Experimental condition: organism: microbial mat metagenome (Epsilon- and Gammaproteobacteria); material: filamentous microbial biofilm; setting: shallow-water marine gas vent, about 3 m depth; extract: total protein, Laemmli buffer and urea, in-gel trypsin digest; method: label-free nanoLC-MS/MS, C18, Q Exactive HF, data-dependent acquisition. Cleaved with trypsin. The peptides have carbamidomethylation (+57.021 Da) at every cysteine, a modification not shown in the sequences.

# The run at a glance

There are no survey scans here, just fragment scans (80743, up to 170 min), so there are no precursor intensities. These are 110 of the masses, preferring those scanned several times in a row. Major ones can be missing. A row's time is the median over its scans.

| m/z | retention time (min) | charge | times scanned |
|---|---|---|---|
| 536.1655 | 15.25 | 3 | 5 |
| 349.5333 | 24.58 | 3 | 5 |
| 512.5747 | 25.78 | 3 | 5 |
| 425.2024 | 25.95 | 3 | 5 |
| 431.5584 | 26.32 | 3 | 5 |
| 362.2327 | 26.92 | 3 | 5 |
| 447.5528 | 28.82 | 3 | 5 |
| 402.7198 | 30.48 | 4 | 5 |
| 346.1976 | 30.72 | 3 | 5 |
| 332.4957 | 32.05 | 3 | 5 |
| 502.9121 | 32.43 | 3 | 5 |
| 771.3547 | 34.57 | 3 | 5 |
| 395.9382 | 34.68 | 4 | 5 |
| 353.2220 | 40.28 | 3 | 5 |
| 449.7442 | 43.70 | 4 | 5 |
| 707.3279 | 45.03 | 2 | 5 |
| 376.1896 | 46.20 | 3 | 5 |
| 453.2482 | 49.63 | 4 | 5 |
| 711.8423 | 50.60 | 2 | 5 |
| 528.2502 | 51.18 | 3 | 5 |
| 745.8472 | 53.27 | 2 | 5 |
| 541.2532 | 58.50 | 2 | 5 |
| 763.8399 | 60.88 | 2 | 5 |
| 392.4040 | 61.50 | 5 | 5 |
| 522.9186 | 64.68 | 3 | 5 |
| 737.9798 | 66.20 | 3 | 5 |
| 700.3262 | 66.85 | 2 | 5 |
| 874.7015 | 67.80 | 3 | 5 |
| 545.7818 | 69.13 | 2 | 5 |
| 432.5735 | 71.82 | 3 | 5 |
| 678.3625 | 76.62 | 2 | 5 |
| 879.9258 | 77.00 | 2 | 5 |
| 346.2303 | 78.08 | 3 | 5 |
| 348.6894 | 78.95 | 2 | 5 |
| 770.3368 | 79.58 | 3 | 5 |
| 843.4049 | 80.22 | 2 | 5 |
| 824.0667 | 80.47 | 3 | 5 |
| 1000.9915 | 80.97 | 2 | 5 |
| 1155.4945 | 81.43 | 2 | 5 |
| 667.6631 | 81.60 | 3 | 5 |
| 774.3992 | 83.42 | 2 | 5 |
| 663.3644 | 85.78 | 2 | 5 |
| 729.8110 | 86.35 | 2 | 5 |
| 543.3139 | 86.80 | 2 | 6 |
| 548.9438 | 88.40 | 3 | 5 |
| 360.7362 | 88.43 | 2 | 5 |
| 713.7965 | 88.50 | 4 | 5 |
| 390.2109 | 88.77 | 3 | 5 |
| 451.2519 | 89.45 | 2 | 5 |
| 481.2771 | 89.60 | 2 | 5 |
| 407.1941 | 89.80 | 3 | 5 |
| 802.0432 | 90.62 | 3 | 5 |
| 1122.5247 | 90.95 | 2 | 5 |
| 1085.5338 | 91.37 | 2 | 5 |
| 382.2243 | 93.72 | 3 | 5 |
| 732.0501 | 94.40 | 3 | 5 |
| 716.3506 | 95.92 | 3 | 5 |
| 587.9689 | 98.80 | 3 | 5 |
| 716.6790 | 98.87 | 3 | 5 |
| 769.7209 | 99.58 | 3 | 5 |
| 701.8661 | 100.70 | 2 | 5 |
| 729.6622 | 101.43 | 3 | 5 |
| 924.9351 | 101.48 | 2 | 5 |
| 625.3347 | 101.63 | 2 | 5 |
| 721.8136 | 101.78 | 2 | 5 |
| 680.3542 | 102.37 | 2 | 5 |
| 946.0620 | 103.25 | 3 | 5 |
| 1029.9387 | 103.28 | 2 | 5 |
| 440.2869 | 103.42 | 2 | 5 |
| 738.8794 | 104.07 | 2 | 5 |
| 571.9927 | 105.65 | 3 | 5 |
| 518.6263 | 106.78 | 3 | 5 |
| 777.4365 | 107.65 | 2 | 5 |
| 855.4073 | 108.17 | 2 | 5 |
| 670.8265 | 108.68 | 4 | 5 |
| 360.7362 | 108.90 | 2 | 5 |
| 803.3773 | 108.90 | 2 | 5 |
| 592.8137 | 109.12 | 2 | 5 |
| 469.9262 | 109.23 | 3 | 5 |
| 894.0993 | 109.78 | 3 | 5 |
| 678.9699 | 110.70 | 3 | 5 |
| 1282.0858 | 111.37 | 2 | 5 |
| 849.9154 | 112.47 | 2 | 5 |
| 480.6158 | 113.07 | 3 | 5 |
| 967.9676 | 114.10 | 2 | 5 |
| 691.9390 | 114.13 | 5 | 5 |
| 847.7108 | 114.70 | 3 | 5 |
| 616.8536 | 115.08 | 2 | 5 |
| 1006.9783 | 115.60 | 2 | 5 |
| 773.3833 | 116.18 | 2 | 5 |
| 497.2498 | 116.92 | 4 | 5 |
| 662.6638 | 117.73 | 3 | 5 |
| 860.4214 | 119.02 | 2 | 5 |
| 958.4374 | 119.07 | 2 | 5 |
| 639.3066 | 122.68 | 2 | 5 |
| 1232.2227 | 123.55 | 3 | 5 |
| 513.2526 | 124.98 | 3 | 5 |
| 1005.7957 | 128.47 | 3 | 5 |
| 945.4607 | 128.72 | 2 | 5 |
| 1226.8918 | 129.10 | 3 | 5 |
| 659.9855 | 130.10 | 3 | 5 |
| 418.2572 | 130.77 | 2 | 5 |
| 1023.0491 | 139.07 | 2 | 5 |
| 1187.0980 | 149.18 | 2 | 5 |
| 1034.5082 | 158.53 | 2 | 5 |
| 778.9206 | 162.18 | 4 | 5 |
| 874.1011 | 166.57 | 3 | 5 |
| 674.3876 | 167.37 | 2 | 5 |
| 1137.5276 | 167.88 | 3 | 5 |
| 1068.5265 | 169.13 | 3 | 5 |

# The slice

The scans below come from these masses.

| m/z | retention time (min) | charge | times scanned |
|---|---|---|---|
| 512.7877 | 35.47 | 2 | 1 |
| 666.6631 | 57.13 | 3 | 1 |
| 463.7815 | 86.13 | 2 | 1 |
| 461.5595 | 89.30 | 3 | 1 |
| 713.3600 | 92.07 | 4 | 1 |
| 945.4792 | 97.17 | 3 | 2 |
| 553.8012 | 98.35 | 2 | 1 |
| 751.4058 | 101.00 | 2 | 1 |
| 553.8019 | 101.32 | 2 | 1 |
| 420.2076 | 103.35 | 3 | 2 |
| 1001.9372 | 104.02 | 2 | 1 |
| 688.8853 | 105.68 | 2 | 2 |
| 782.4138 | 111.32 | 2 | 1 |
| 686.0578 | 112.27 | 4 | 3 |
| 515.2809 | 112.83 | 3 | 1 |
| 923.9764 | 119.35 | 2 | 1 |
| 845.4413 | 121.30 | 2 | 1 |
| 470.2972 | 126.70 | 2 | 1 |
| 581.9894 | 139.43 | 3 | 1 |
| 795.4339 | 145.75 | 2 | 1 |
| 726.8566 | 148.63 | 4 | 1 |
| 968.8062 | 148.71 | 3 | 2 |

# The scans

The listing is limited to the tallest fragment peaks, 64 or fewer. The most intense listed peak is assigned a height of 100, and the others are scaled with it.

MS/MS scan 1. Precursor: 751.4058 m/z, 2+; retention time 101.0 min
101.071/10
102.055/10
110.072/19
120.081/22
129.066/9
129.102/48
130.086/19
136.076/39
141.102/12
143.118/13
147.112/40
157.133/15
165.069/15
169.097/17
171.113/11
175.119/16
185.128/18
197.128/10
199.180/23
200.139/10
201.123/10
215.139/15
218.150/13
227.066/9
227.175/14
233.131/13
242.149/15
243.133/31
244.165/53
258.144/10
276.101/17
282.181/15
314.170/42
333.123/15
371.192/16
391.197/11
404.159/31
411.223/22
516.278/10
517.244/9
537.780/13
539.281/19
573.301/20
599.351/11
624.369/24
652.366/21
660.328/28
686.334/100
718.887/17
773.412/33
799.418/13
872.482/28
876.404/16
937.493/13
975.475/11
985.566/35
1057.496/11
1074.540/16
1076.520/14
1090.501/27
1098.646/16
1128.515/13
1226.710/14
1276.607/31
Labelled peaks:
101.07 imm. Q
129.10 y(1)-H2O
130.09 y(1)-NH3
147.11 y(1)
242.15 int(GAI)
258.14 y(3)-NH3
276.10 b(2)
333.12 b(3)
404.16 b(4)
516.28 y(6)
517.24 b(5)
573.30 y(7)
660.33 y(8)
773.41 y(9)
872.48 y(10)
985.57 y(11)
1098.65 y(12)
1226.71 y(14)
Candidate: M(ox)QGAILVLSGPSGAGK
Assignment confidence: fairly confident

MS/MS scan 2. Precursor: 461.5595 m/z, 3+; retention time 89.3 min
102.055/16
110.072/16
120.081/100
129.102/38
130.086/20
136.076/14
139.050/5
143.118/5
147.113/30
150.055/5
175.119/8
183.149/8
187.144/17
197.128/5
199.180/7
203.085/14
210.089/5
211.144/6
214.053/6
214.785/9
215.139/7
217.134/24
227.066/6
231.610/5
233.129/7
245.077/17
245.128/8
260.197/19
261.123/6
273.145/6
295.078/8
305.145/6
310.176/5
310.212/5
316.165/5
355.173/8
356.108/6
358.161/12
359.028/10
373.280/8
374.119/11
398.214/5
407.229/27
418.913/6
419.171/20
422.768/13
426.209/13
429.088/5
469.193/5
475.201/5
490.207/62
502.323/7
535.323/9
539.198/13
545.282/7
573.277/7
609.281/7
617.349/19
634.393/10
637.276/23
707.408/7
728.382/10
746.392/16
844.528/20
Labelled peaks: none
Candidate: no reliable match
Some peaks fit a peptide that may have been co-isolated: M(ox)M(ox)PFPIVKPYK, charge 3, m/z 461.58; its peaks: y(1) 147.11, b(2) 295.08, y(2) 310.18, y(3) 407.23, y(4) 535.32, b(4) 539.20, y(5) 634.39, y(7) 844.53

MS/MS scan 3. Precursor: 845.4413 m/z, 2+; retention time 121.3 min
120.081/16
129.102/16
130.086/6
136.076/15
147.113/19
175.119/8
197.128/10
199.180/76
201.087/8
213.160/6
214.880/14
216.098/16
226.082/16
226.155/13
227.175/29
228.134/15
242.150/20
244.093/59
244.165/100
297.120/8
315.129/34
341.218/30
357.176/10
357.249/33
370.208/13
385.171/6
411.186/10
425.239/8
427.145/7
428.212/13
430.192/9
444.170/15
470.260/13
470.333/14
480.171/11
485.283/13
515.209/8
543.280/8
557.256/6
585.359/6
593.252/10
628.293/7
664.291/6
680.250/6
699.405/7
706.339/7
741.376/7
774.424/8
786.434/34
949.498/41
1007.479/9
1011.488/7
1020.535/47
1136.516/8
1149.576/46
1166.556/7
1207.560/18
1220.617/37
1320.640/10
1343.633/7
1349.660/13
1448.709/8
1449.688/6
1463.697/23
Labelled peaks:
129.10 y(1)-H2O
130.09 y(1)-NH3
136.08 imm. Y
147.11 y(1)
199.18 a(2)
201.09 int(EA)
216.10 int(NE-CO)
226.08 int(NE-H2O)
226.16 y(2)-H2O
227.18 b(2)
228.13 int(IN)
244.09 int(NE)
244.17 y(2)
297.12 int(NEA-H2O)
315.13 int(NEA)
341.22 b(3)
357.18 int(INE)
357.25 y(3)
428.21 int(INEA)
430.19 int(SNDI)
444.17 int(NEAE)
470.26 b(4)
470.33 y(4)
480.17 int(YSND)
585.36 y(5)
699.41 y(6)
741.38 b(7)
786.43 y(7)
949.50 y(8)
1020.54 y(9)
1149.58 y(10)
1220.62 y(11)
1349.66 y(12)
1463.70 y(13)
Candidate: LINEAEAYSNDILPK
Assignment confidence: confident

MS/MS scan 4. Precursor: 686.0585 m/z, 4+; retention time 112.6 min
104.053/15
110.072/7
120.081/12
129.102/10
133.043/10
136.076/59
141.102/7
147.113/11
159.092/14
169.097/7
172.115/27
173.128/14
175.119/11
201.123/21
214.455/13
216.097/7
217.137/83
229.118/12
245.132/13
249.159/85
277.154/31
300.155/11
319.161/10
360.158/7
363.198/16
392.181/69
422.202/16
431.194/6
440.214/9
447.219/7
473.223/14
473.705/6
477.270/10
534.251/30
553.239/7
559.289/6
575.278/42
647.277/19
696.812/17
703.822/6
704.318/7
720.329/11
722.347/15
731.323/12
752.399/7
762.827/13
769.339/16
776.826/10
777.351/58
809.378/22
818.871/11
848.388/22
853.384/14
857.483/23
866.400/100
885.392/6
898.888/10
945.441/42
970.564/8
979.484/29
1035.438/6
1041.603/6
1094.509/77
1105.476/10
Labelled peaks: none
Candidate: no confident match
Some peaks fit a peptide that may have been co-isolated: YIDIGSFPDTSR, charge 2, m/z 685.83; its peaks: y(1) 175.12, b(2) 277.15, y(3) 363.20, b(3) 392.18, y(5) 575.28, y(6) 722.35, y(7) 809.38, y(8) 866.40, y(9) 979.48, y(10) 1094.51

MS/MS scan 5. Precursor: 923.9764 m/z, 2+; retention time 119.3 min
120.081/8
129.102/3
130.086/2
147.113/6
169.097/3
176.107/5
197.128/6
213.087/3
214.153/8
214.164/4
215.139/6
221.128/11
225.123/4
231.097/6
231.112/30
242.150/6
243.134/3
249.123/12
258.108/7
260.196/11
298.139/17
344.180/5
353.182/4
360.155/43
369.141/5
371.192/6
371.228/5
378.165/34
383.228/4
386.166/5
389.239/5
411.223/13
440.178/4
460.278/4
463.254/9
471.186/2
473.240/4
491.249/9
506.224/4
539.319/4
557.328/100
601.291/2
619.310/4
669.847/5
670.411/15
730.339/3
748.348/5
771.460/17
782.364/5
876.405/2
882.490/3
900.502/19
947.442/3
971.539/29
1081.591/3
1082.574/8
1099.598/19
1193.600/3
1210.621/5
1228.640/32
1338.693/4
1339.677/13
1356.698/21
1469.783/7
Labelled peaks:
120.08 imm. F
129.10 y(1)-H2O
130.09 y(1)-NH3
147.11 y(1)
169.10 int(PA)
213.09 int(TE-H2O)
214.15 int(IQ-CO)
215.14 int(EI-CO)
221.13 a(2)
225.12 int(EI-H2O)
231.10 int(TE)
231.11 b(2)-H2O
242.15 int(IQ)
243.13 int(EI)
249.12 b(2)
258.11 int(QE)
260.20 y(2)
298.14 int(PAE)
344.18 int(TEI)
353.18 int(EIQ-H2O)
360.16 b(3)-H2O
371.19 int(EIQ)
371.23 y(3)-H2O
378.17 b(3)
386.17 int(QEQ)
389.24 y(3)
411.22 int(LPAE)
460.28 y(4)
463.25 a(4)
473.24 b(4)-H2O
491.25 b(4)
539.32 y(5)-H2O
557.33 y(5)
601.29 b(5)-H2O
619.31 b(5)
669.85 y(12)-H2O^2
670.41 y(6)
730.34 b(6)-H2O
748.35 b(6)
876.41 b(7)
882.49 y(8)-H2O
900.50 y(8)
947.44 b(8)
971.54 y(9)
1081.59 y(10)-H2O
1082.57 y(10)-NH3
1099.60 y(10)
1210.62 y(11)-H2O
1228.64 y(11)
1338.69 y(12)-H2O
1339.68 y(12)-NH3
1356.70 y(12)
1469.78 y(13)
Candidate: FTEIQEQAE(me)SLPAEIK
Assignment confidence: doubtful

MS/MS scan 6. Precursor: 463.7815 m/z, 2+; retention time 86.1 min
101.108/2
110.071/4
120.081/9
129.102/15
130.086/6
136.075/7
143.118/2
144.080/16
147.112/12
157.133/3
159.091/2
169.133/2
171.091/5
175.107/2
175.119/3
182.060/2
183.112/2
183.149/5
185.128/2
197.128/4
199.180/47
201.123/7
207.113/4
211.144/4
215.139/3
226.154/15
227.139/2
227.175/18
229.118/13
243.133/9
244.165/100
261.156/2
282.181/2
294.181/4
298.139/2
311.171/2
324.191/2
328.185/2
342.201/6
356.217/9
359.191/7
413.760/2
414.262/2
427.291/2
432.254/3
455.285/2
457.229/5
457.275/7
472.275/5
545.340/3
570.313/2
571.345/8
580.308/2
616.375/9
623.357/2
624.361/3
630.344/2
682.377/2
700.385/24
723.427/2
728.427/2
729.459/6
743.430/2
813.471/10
Labelled peaks:
101.11 imm. K
129.10 y(1)-H2O
130.09 y(1)-NH3
147.11 y(1)
199.18 a(2)
201.12 int(EV-CO)
215.14 int(LE-CO)
226.15 y(2)-H2O
227.14 y(2)-NH3
227.18 b(2)
229.12 int(EV)
243.13 int(LE)
244.17 y(2)
324.19 int(LEV-H2O)
328.19 int(VID)
342.20 int(LEV)
356.22 b(3)
359.19 y(3)
427.29 a(4)
455.29 b(4)
457.23 int(EVID)
472.28 y(4)
571.35 y(5)
682.38 y(6)-H2O
700.39 y(6)
813.47 y(7)
Candidate: ILEVIDPK
Assignment confidence: confident

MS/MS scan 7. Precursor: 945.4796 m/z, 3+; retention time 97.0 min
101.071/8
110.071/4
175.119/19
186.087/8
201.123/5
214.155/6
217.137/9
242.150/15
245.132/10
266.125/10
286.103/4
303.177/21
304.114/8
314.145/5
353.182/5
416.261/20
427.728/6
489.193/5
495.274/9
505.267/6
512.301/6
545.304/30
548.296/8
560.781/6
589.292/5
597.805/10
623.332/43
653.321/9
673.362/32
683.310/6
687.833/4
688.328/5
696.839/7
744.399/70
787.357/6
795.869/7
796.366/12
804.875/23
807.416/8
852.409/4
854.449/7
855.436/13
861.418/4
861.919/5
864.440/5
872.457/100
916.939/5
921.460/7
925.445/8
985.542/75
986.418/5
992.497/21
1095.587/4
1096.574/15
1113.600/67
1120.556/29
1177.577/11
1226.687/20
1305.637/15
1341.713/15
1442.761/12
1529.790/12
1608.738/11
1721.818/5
Labelled peaks:
101.07 imm. Q
110.07 imm. H
175.12 y(1)
186.09 int(QG)
214.16 int(IQ-CO)
217.14 a(2)
242.15 int(IQ)
245.13 b(2)
266.13 int(HQ)
286.10 int(STD-H2O)
303.18 y(2)
304.11 int(STD)
314.15 int(QGQ)
416.26 y(3)
427.73 y(7)-H2O^2
495.27 b(4)
545.30 y(4)
548.30 y(9)-H2O^2
560.78 b(11)^2
589.29 b(12)^2
623.33 b(5)
653.32 b(13)^2
673.36 y(5)
687.83 b(14)-H2O^2
688.33 b(14)-NH3^2
696.84 b(14)^2
744.40 y(6)
795.87 b(16)-H2O^2
796.37 b(16)-NH3^2
804.88 b(16)^2
807.42 b(7)
852.41 b(17)-H2O^2
854.45 y(7)-H2O
855.44 y(7)-NH3
861.42 b(17)^2
861.92 b(17)^2 isotope
864.44 b(8)
872.46 y(7)
916.94 b(18)-NH3^2
921.46 b(9)
925.45 b(18)^2
985.54 y(8)
992.50 b(10)
1095.59 y(9)-H2O
1096.57 y(9)-NH3
1113.60 y(9)
1120.56 b(11)
1177.58 b(12)
1226.69 y(10)
1305.64 b(13)
1341.71 y(11)
1442.76 y(12)
1529.79 y(13)
1608.74 b(16)
1721.82 b(17)
Candidate: IMIHQPSGGAQGQSTDIQIQAQEIQR
Assignment confidence: confident

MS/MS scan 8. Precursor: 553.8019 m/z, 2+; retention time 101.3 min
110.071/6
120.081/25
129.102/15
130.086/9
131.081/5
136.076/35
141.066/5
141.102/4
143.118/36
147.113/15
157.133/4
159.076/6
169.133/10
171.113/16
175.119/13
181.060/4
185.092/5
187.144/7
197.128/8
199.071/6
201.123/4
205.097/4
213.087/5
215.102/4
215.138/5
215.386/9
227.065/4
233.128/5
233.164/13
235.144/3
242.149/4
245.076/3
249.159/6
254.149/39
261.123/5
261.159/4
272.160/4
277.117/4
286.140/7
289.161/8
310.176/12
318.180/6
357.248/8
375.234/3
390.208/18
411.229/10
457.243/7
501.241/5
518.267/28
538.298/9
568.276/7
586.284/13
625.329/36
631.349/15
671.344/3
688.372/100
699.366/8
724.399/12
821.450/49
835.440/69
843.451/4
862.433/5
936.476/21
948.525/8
Labelled peaks:
120.08 imm. F
131.08 a(2)
141.07 b(2)-H2O
143.12 int(GL-CO)
159.08 b(2)
171.11 int(GL)
175.12 y(1)
187.14 int(TI-CO)
197.13 int(TI-H2O)
205.10 int(FG)
215.14 int(TI)
233.16 int(IF-CO)
242.15 int(LQ)
254.15 b(3)-H2O
261.16 int(IF)
272.16 b(3)
289.16 y(3)
318.18 int(IFG)
390.21 y(4)
501.24 y(5)-NH3
518.27 y(5)
631.35 y(6)
671.34 y(7)-NH3
688.37 y(7)
835.44 y(8)
948.53 y(9)
Candidate: GTIFGLQTGGR
Assignment confidence: confident
Likely co-fragmented peptide: EDYLEFYK, charge 2, m/z 553.76; its peaks: y(1) 147.11, b(2) 245.08, y(2) 310.18, y(3) 457.24, y(4) 586.28, y(5) 699.37, y(6) 862.43

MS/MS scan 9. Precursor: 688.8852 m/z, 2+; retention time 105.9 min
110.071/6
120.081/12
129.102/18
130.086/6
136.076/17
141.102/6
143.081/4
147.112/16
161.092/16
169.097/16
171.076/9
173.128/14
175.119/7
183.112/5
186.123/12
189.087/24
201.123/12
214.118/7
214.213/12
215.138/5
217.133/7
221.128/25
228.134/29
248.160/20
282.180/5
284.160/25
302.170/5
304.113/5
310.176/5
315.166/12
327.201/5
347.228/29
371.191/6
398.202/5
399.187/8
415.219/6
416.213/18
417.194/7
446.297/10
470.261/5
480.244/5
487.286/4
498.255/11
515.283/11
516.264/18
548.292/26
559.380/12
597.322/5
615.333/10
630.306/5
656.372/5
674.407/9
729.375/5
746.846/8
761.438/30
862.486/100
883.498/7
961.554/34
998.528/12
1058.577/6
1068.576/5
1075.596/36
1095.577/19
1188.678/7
Labelled peaks:
129.10 y(1)-H2O
130.09 y(1)-NH3
147.11 y(1)
161.09 a(2)
171.08 b(2)-H2O
173.13 int(SL-CO)
183.11 int(SL-H2O)
186.12 int(NV-CO)
189.09 b(2)
201.12 int(SL)
214.12 int(NV)
228.13 int(LN)
248.16 y(2)
284.16 b(3)-H2O
302.17 b(3)
304.11 int(TSD)
315.17 int(SLN)
327.20 int(LNV)
347.23 y(3)
398.20 b(4)-H2O
399.19 b(4)-NH3
415.22 int(SDLV)
416.21 b(4)
417.19 int(TSDL)
446.30 y(4)
487.29 a(5)
498.26 b(5)-NH3
515.28 b(5)
559.38 y(5)
674.41 y(6)
761.44 y(7)
862.49 y(8)
961.55 y(9)
1058.58 y(10)-NH3
1075.60 y(10)
1188.68 y(11)
Candidate: TSLNVTSDLVVTK
Assignment confidence: confident

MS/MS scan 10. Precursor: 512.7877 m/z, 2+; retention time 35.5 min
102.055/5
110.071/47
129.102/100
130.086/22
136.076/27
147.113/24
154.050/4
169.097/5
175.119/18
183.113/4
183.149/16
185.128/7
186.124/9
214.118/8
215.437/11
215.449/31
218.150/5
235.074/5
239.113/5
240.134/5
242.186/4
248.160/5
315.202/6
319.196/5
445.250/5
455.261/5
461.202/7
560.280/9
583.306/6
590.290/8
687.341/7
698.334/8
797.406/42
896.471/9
Labelled peaks:
129.10 y(1)-H2O
130.09 y(1)-NH3
136.08 imm. Y
147.11 y(1)
218.15 y(2)
319.20 y(3)
583.31 y(5)
698.33 y(6)
797.41 y(7)
896.47 y(8)
Candidate: KVVDYTTAK
Assignment confidence: confident

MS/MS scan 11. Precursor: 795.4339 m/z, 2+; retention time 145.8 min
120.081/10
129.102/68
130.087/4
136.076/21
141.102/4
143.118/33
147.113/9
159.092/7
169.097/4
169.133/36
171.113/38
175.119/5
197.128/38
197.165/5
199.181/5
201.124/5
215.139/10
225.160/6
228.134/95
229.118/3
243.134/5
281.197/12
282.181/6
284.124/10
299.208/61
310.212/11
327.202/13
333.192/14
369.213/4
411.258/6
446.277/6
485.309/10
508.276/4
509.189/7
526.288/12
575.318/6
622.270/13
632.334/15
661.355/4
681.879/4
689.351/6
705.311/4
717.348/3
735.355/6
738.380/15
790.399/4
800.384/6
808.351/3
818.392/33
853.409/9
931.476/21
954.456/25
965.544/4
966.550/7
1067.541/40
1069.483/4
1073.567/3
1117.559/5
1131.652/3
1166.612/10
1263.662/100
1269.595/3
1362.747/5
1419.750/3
Labelled peaks:
129.10 y(1)-H2O
130.09 y(1)-NH3
136.08 imm. Y
143.12 a(2)
147.11 y(1)
159.09 imm. W
169.13 int(VP-CO)
171.11 b(2)
197.13 int(VP)
215.14 int(IT)
228.13 b(3)
243.13 int(EI)
299.21 a(4)
310.21 int(PVI)
327.20 b(4)
333.19 y(2)
411.26 int(PVIT)
446.28 y(3)
509.19 int(TDYE)
526.29 int(PVITD)
575.32 y(4)
632.33 y(10)^2
689.35 int(PVITDY)
738.38 y(5)
853.41 y(6)
954.46 y(7)
1067.54 y(8)
1166.61 y(9)
1263.66 y(10)
1419.75 y(12)
Candidate: GIGVPVITDYEIWK
Assignment confidence: fairly confident
Competing matches: GIGVPVITDYELWK (doubtful)
I/L variants: identical fragment masses.

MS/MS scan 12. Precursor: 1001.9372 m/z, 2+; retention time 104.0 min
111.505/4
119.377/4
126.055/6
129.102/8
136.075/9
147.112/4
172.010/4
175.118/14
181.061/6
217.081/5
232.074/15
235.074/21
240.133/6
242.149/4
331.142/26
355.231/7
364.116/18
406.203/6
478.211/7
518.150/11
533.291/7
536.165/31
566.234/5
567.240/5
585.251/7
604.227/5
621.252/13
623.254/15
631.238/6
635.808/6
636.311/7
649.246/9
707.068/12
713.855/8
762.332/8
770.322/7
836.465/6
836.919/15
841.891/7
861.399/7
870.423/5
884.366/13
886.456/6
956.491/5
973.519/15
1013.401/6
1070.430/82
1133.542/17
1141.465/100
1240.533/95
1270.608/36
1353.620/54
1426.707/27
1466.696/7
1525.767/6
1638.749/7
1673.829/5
Labelled peaks:
175.12 y(1)
217.08 int(SE)
235.07 b(2)
364.12 b(3)
406.20 y(4)
518.15 b(5)-H2O
536.17 b(5)
566.23 y(5)
567.24 y(5) isotope
585.25 b(6)-CH4SO
621.25 a(6)
623.25 y(6)
631.24 b(6)-H2O
649.25 b(6)
762.33 b(7)
770.32 y(7)
861.40 b(8)
884.37 y(8)
1013.40 y(9)
1070.43 y(10)
1141.47 y(11)
1240.53 y(12)
1353.62 y(13)
1466.70 y(14)
1638.75 y(16)
Candidate: M(ox)SEGDIIVAGENFGCGSSR via the M+1 peak
Assignment confidence: confident

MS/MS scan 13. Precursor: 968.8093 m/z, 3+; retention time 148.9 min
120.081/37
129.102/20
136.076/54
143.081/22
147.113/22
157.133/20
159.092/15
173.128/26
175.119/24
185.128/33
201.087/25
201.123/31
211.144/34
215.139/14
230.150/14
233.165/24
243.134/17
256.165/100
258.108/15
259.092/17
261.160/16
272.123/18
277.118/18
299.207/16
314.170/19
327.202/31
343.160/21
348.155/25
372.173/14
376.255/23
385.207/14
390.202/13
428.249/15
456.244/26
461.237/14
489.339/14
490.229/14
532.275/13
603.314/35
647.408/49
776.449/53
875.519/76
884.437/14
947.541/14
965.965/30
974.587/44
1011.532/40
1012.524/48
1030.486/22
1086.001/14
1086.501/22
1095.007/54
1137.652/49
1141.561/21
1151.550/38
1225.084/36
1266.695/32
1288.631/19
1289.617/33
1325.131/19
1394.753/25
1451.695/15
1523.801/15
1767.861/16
Labelled peaks:
120.08 imm. F
129.10 y(1)-H2O
136.08 imm. Y
143.08 b(2)
147.11 y(1)
157.13 int(AL-CO)
185.13 int(AL)
201.09 int(AE)
215.14 int(TI)
230.15 int(TK)
233.17 int(FI-CO)
243.13 int(IE)
256.17 b(3)
258.11 int(EQ)
259.09 int(EE)
261.16 int(FI)
277.12 int(EF)
299.21 a(4)
314.17 int(LAE)
327.20 b(4)
348.16 int(AEF)
376.26 y(3)
385.21 int(ALAE)
390.20 int(EFI)
428.25 a(5)
456.24 b(5)
461.24 int(LAEF)
489.34 y(4)
603.31 b(6)
647.41 y(6)
776.45 y(7)
875.52 y(8)
884.44 y(15)^2
965.97 y(16)^2
974.59 y(9)
1030.49 y(17)^2
1086.00 y(18)-H2O^2
1086.50 y(18)-NH3^2
1095.01 y(18)^2
1137.65 y(10)
1151.55 y(19)^2
1225.08 y(20)^2
1266.70 y(11)
1289.62 y(21)^2
1325.13 y(22)^2
1394.75 y(12)
1523.80 y(13)
1767.86 y(15)
Candidate: AALAEFIEEYDEEQEYVVEGTITKK
Assignment confidence: confident

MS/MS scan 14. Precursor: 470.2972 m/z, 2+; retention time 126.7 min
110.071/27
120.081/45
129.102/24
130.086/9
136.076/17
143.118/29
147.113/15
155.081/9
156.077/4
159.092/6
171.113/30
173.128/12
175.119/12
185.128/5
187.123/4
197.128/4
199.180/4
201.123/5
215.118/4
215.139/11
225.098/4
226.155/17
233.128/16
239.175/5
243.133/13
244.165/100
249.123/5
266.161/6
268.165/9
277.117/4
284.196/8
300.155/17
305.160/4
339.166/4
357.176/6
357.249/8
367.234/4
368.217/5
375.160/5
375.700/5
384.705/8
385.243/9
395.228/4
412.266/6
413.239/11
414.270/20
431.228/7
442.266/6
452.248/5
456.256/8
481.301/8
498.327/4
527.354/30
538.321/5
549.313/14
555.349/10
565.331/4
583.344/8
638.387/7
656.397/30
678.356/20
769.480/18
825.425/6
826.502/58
Labelled peaks:
129.10 y(1)-H2O
130.09 y(1)-NH3
143.12 a(2)
147.11 y(1)
171.11 b(2)
215.14 int(LE-CO)
226.16 y(2)-H2O
243.13 int(LE)
244.17 y(2)
268.17 int(GLP)
284.20 b(3)
300.16 int(GLE)
357.25 y(3)
385.24 y(7)^2
395.23 b(4)-H2O
413.24 b(4)
414.27 y(4)
527.35 y(5)
555.35 a(6)
565.33 b(6)-H2O
583.34 b(6)
638.39 y(6)-H2O
656.40 y(6)
769.48 y(7)
826.50 y(8)
Candidate: LGLELGLPK
Assignment confidence: confident

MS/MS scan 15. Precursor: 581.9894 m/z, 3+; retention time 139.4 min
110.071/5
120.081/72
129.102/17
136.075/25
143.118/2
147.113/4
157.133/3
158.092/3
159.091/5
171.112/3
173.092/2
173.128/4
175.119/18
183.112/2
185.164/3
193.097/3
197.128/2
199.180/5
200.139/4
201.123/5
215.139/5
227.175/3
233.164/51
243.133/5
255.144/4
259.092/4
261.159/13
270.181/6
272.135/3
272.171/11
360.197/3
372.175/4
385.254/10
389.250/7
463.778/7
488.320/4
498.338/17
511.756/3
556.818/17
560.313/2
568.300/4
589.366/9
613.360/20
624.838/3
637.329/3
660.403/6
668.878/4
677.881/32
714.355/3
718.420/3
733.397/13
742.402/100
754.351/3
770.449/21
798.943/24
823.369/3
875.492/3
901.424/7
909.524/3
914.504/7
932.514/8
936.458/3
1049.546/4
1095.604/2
Labelled peaks:
120.08 imm. F
143.12 int(VA-CO)
158.09 y(1)-NH3
159.09 imm. W
171.11 int(VA)
173.13 int(TV-CO)
175.12 y(1)
183.11 int(TV-H2O)
197.13 int(LT-H2O)
201.12 int(TV)
215.14 int(LT)
233.16 a(2)
243.13 int(LE)
259.09 int(EE)
261.16 b(2)
272.14 y(2)-NH3
360.20 y(3)
372.18 int(LEE)
463.78 y(8)^2
556.82 y(9)^2
560.31 y(5)
613.36 y(10)^2
668.88 y(11)-H2O^2
677.88 y(11)^2
733.40 y(12)-H2O^2
742.40 y(12)^2
770.45 y(7)
798.94 y(13)^2
909.52 y(8)-NH3
1095.60 y(9)-NH3
Candidate: FLEELWRPLTVANR
Assignment confidence: confident

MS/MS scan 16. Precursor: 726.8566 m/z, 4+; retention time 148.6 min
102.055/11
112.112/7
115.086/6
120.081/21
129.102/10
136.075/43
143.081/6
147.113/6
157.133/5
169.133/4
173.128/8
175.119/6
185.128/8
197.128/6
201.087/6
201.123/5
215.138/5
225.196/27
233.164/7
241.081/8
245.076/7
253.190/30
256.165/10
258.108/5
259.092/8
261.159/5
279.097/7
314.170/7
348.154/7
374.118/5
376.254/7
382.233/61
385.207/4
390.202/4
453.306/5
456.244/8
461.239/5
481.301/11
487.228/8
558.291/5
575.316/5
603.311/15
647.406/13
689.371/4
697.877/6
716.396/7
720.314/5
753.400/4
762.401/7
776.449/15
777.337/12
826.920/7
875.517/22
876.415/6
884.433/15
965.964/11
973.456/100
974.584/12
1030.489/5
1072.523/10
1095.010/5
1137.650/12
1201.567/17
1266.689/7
The same neutral mass as scan 13, in a different charge state and at about the same time. Shared peaks include scan 13's y(8), y(9), y(10), y(11), y(15)^2, y(16)^2, y(17)^2 and y(18)^2.
Labelled peaks:
102.06 imm. E
115.09 a(2)
120.08 imm. F
129.10 y(1)-H2O
136.08 imm. Y
143.08 b(2)
147.11 y(1)
256.17 b(3)
314.17 int(LAE)
348.15 int(AEF)
374.12 int(DEE)
376.25 y(3)
385.21 int(ALAE)
390.20 int(EFI)
456.24 b(5)
461.24 int(LAEF)
575.32 a(6)
603.31 b(6)
647.41 y(6)
689.37 y(12)-NH3^2
697.88 y(12)^2
716.40 b(7)
753.40 y(13)-H2O^2
762.40 y(13)^2
776.45 y(7)
826.92 y(14)^2
875.52 y(8)
884.43 y(15)^2
965.96 y(16)^2
974.58 y(9)
1030.49 y(17)^2
1095.01 y(18)^2
1137.65 y(10)
1266.69 y(11)
Candidate: AALAEFIEEYDEEQEYVVEGTITKK
Assignment confidence: confident

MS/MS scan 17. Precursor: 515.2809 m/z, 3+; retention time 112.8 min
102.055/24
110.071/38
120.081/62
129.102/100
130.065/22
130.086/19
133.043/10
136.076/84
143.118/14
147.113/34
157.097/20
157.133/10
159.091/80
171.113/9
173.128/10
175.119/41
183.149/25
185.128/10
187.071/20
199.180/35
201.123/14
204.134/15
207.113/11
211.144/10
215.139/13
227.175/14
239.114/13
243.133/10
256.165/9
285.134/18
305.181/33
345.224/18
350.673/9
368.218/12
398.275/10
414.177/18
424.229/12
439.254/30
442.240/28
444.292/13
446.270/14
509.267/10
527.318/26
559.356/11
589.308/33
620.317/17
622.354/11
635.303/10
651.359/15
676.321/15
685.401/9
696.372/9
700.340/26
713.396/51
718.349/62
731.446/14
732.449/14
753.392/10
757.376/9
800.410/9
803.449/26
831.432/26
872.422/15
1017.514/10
Labelled peaks:
102.06 imm. E
110.07 imm. H
120.08 imm. F
129.10 y(1)-H2O
130.09 y(1)-NH3
143.12 int(LG-CO)
147.11 y(1)
157.10 int(GV)
159.09 imm. W
171.11 int(LG)
204.13 y(2)
215.14 int(IE-CO)
239.11 int(HT)
243.13 int(IE)
285.13 int(FH)
305.18 y(3)
350.67 y(6)-H2O^2
398.28 b(4)
414.18 int(EFH)
424.23 y(4)-H2O
442.24 y(4)
527.32 b(5)
589.31 y(5)
685.40 a(6)
696.37 b(6)-NH3
700.34 y(6)-H2O
713.40 b(6)
718.35 y(6)
831.43 y(7)
1017.51 y(8)
Candidate: KLGVEWIEFHTGK
Assignment confidence: confident

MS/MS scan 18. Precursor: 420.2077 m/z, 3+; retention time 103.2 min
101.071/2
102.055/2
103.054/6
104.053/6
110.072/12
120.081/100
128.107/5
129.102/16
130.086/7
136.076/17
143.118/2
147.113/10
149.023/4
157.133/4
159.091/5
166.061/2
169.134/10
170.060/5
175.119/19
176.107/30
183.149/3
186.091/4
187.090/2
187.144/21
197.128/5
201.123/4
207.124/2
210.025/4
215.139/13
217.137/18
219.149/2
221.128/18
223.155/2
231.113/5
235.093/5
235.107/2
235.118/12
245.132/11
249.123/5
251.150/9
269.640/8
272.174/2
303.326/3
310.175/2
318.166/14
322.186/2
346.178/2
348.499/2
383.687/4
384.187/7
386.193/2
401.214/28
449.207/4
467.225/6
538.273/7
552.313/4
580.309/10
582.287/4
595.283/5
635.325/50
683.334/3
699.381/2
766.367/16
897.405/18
Labelled peaks:
102.06 imm. E
104.05 imm. M
110.07 imm. H
120.08 imm. F
175.12 y(1)
187.14 int(TI-CO)
197.13 int(TI-H2O)
207.12 int(PH-CO)
215.14 int(TI)
217.14 int(IM-CO)
221.13 a(2)
231.11 b(2)-H2O
235.12 int(PH)
245.13 int(IM)
249.12 b(2)
269.64 y(4)^2
318.17 y(5)^2
346.18 int(TIM)
383.69 y(6)^2
384.19 y(3)-NH3
401.21 y(3)
449.21 y(7)^2
538.27 y(4)
635.33 y(5)
766.37 y(6)
897.41 y(7)
Candidate: FTIMMPHPER
Assignment confidence: confident

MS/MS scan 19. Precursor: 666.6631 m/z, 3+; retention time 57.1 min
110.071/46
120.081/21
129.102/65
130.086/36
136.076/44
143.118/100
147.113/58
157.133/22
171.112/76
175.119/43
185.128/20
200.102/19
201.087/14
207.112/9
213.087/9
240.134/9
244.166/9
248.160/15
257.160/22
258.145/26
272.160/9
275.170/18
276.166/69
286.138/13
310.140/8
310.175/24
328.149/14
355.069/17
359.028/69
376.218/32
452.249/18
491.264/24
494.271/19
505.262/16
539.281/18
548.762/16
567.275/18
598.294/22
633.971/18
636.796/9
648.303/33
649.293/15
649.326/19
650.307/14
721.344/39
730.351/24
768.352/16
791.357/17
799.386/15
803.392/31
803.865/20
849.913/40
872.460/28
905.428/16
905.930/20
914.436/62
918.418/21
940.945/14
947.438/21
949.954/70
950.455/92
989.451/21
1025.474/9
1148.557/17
Labelled peaks:
110.07 imm. H
120.08 imm. F
129.10 y(1)-H2O
130.09 y(1)-NH3
136.08 imm. Y
143.12 a(2)
147.11 y(1)
171.11 b(2)
201.09 int(AE)
257.16 y(2)-H2O
258.15 y(2)-NH3
272.16 a(3)
275.17 y(2)
376.22 y(3)
505.26 b(9)^2
539.28 y(4)
598.29 b(11)^2
721.34 b(13)-H2O^2
730.35 b(13)^2
799.39 y(13)^2
803.39 y(6)
849.91 y(14)^2
872.46 b(8)
905.43 y(15)-H2O^2
905.93 y(15)-H2O^2 isotope
914.44 y(15)^2
918.42 y(7)
940.95 y(16)-H2O^2
949.95 y(16)^2
950.46 y(16)^2 isotope
989.45 y(8)
Candidate: VAETFRPAHADYTYTQK
Assignment confidence: confident

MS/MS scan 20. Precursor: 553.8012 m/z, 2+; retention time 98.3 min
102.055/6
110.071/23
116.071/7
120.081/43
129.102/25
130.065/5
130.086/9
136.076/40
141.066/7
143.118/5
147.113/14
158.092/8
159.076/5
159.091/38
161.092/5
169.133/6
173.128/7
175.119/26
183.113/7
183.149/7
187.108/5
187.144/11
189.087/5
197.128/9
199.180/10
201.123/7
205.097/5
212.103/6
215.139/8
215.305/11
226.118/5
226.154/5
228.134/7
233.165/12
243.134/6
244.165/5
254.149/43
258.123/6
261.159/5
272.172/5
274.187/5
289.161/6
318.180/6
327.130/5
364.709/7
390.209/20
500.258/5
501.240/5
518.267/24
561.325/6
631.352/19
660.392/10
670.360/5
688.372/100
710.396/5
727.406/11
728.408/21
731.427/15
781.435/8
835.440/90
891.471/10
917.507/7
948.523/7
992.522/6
The same precursor as scan 8, but 3 min earlier. Shared peaks include scan 8's y(1), y(3), y(4), y(5), y(6), y(7), y(8) and y(9).
Labelled peaks:
120.08 imm. F
141.07 b(2)-H2O
158.09 y(1)-NH3
159.08 b(2)
175.12 y(1)
187.14 int(TI-CO)
197.13 int(TI-H2O)
205.10 int(FG)
215.14 int(TI)
233.17 int(IF-CO)
244.17 a(3)
254.15 b(3)-H2O
261.16 int(IF)
289.16 y(3)
318.18 int(IFG)
390.21 y(4)
500.26 y(5)-H2O
501.24 y(5)-NH3
518.27 y(5)
631.35 y(6)
670.36 y(7)-H2O
688.37 y(7)
835.44 y(8)
948.52 y(9)
Candidate: GTIFGLQTGGR
Assignment confidence: confident

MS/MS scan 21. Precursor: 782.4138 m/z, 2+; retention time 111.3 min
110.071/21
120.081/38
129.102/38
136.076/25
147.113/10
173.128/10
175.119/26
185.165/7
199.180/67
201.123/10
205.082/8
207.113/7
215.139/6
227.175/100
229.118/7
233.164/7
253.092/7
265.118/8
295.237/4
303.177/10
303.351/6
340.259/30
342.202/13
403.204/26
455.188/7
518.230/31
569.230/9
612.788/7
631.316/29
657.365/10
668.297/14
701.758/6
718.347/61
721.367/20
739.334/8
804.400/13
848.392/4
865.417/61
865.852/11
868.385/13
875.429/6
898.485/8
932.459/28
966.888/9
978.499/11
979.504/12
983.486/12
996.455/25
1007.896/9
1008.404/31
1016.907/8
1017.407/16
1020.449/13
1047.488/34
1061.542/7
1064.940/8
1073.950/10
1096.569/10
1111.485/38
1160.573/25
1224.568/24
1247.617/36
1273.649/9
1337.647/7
Labelled peaks:
175.12 y(1)
199.18 a(2)
227.18 b(2)
303.18 y(2)
340.26 b(3)
342.20 int(ILD)
612.79 y(11)^2
657.37 y(6)-CH4SO
721.37 y(6)
804.40 y(7)-CH4SO
932.46 y(9)-CH4SO
996.46 y(9)
1047.49 y(10)-CH4SO
1111.49 y(10)
1160.57 y(11)-CH4SO
1224.57 y(11)
1273.65 y(12)-CH4SO
1337.65 y(12)
Candidate: ILILDGAM(ox)GTM(ox)IQR
Assignment confidence: confident

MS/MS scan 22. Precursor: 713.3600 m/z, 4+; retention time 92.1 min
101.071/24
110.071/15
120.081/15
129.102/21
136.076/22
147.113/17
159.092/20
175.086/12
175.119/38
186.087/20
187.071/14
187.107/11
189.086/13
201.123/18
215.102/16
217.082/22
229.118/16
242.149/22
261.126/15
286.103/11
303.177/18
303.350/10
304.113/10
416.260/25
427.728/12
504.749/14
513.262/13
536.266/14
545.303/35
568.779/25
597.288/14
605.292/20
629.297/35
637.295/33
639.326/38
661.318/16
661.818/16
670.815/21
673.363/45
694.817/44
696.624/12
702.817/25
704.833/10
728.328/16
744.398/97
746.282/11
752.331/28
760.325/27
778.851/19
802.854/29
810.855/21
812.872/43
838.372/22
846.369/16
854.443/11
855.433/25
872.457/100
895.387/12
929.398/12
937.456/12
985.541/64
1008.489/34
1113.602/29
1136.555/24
Relative to scan 7, this peptide measures about 15.99 Da heavier. Shared peaks include scan 7's y(2), y(3), y(4), y(5), y(6), y(7), y(8) and y(9). Moved by the same mass: that scan's b(2) to 261.13, b(5) to 639.33, b(9) to 937.46, b(10) to 1008.49, b(11) to 1136.56.
Labelled peaks:
101.07 imm. Q
110.07 imm. H
175.12 y(1)
186.09 int(QG)
189.09 int(ST)
201.12 int(DI-CO)
217.08 int(TD)
229.12 int(DI)
242.15 int(IQ)
261.13 b(2)
286.10 int(STD-H2O)
303.18 y(2)
304.11 int(STD)
416.26 y(3)
427.73 y(7)-H2O^2
504.75 b(10)^2
545.30 y(4)
568.78 b(11)^2
597.29 b(12)^2
639.33 b(5)
661.32 b(13)^2
661.82 b(13)^2 isotope
673.36 y(5)
704.83 b(14)^2
744.40 y(6)
812.87 b(16)^2
854.44 y(7)-H2O
855.43 y(7)-NH3
872.46 y(7)
937.46 b(9)
985.54 y(8)
1008.49 b(10)
1113.60 y(9)
1136.56 b(11)
Candidate: IM(ox)IHQPSGGAQGQSTDIQIQAQEIQR
Assignment confidence: confident

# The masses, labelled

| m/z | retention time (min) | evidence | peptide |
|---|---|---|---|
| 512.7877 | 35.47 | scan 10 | KVVDYTTAK |
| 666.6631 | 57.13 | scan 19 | VAETFRPAHADYTYTQK |
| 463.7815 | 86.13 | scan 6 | ILEVIDPK |
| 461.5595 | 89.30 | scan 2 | not assigned |
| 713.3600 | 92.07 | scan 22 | IM(ox)IHQPSGGAQGQSTDIQIQAQEIQR |
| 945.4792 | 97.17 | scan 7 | IMIHQPSGGAQGQSTDIQIQAQEIQR |
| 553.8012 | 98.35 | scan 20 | GTIFGLQTGGR |
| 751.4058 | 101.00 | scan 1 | M(ox)QGAILVLSGPSGAGK |
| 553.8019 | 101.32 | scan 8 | GTIFGLQTGGR |
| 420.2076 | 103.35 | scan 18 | FTIMMPHPER |
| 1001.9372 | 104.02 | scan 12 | M(ox)SEGDIIVAGENFGCGSSR via the M+1 peak |
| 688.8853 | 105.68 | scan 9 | TSLNVTSDLVVTK |
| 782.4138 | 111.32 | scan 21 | ILILDGAM(ox)GTM(ox)IQR |
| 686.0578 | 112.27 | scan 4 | not assigned |
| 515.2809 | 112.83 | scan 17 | KLGVEWIEFHTGK |
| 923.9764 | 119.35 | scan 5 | FTEIQEQAE(me)SLPAEIK (only a guess) |
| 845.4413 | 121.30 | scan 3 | LINEAEAYSNDILPK |
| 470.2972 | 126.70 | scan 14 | LGLELGLPK |
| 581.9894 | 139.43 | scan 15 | FLEELWRPLTVANR |
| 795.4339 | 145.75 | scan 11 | GIGVPVITDYEIWK |
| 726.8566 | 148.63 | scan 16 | AALAEFIEEYDEEQEYVVEGTITKK |
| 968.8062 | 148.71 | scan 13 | AALAEFIEEYDEEQEYVVEGTITKK |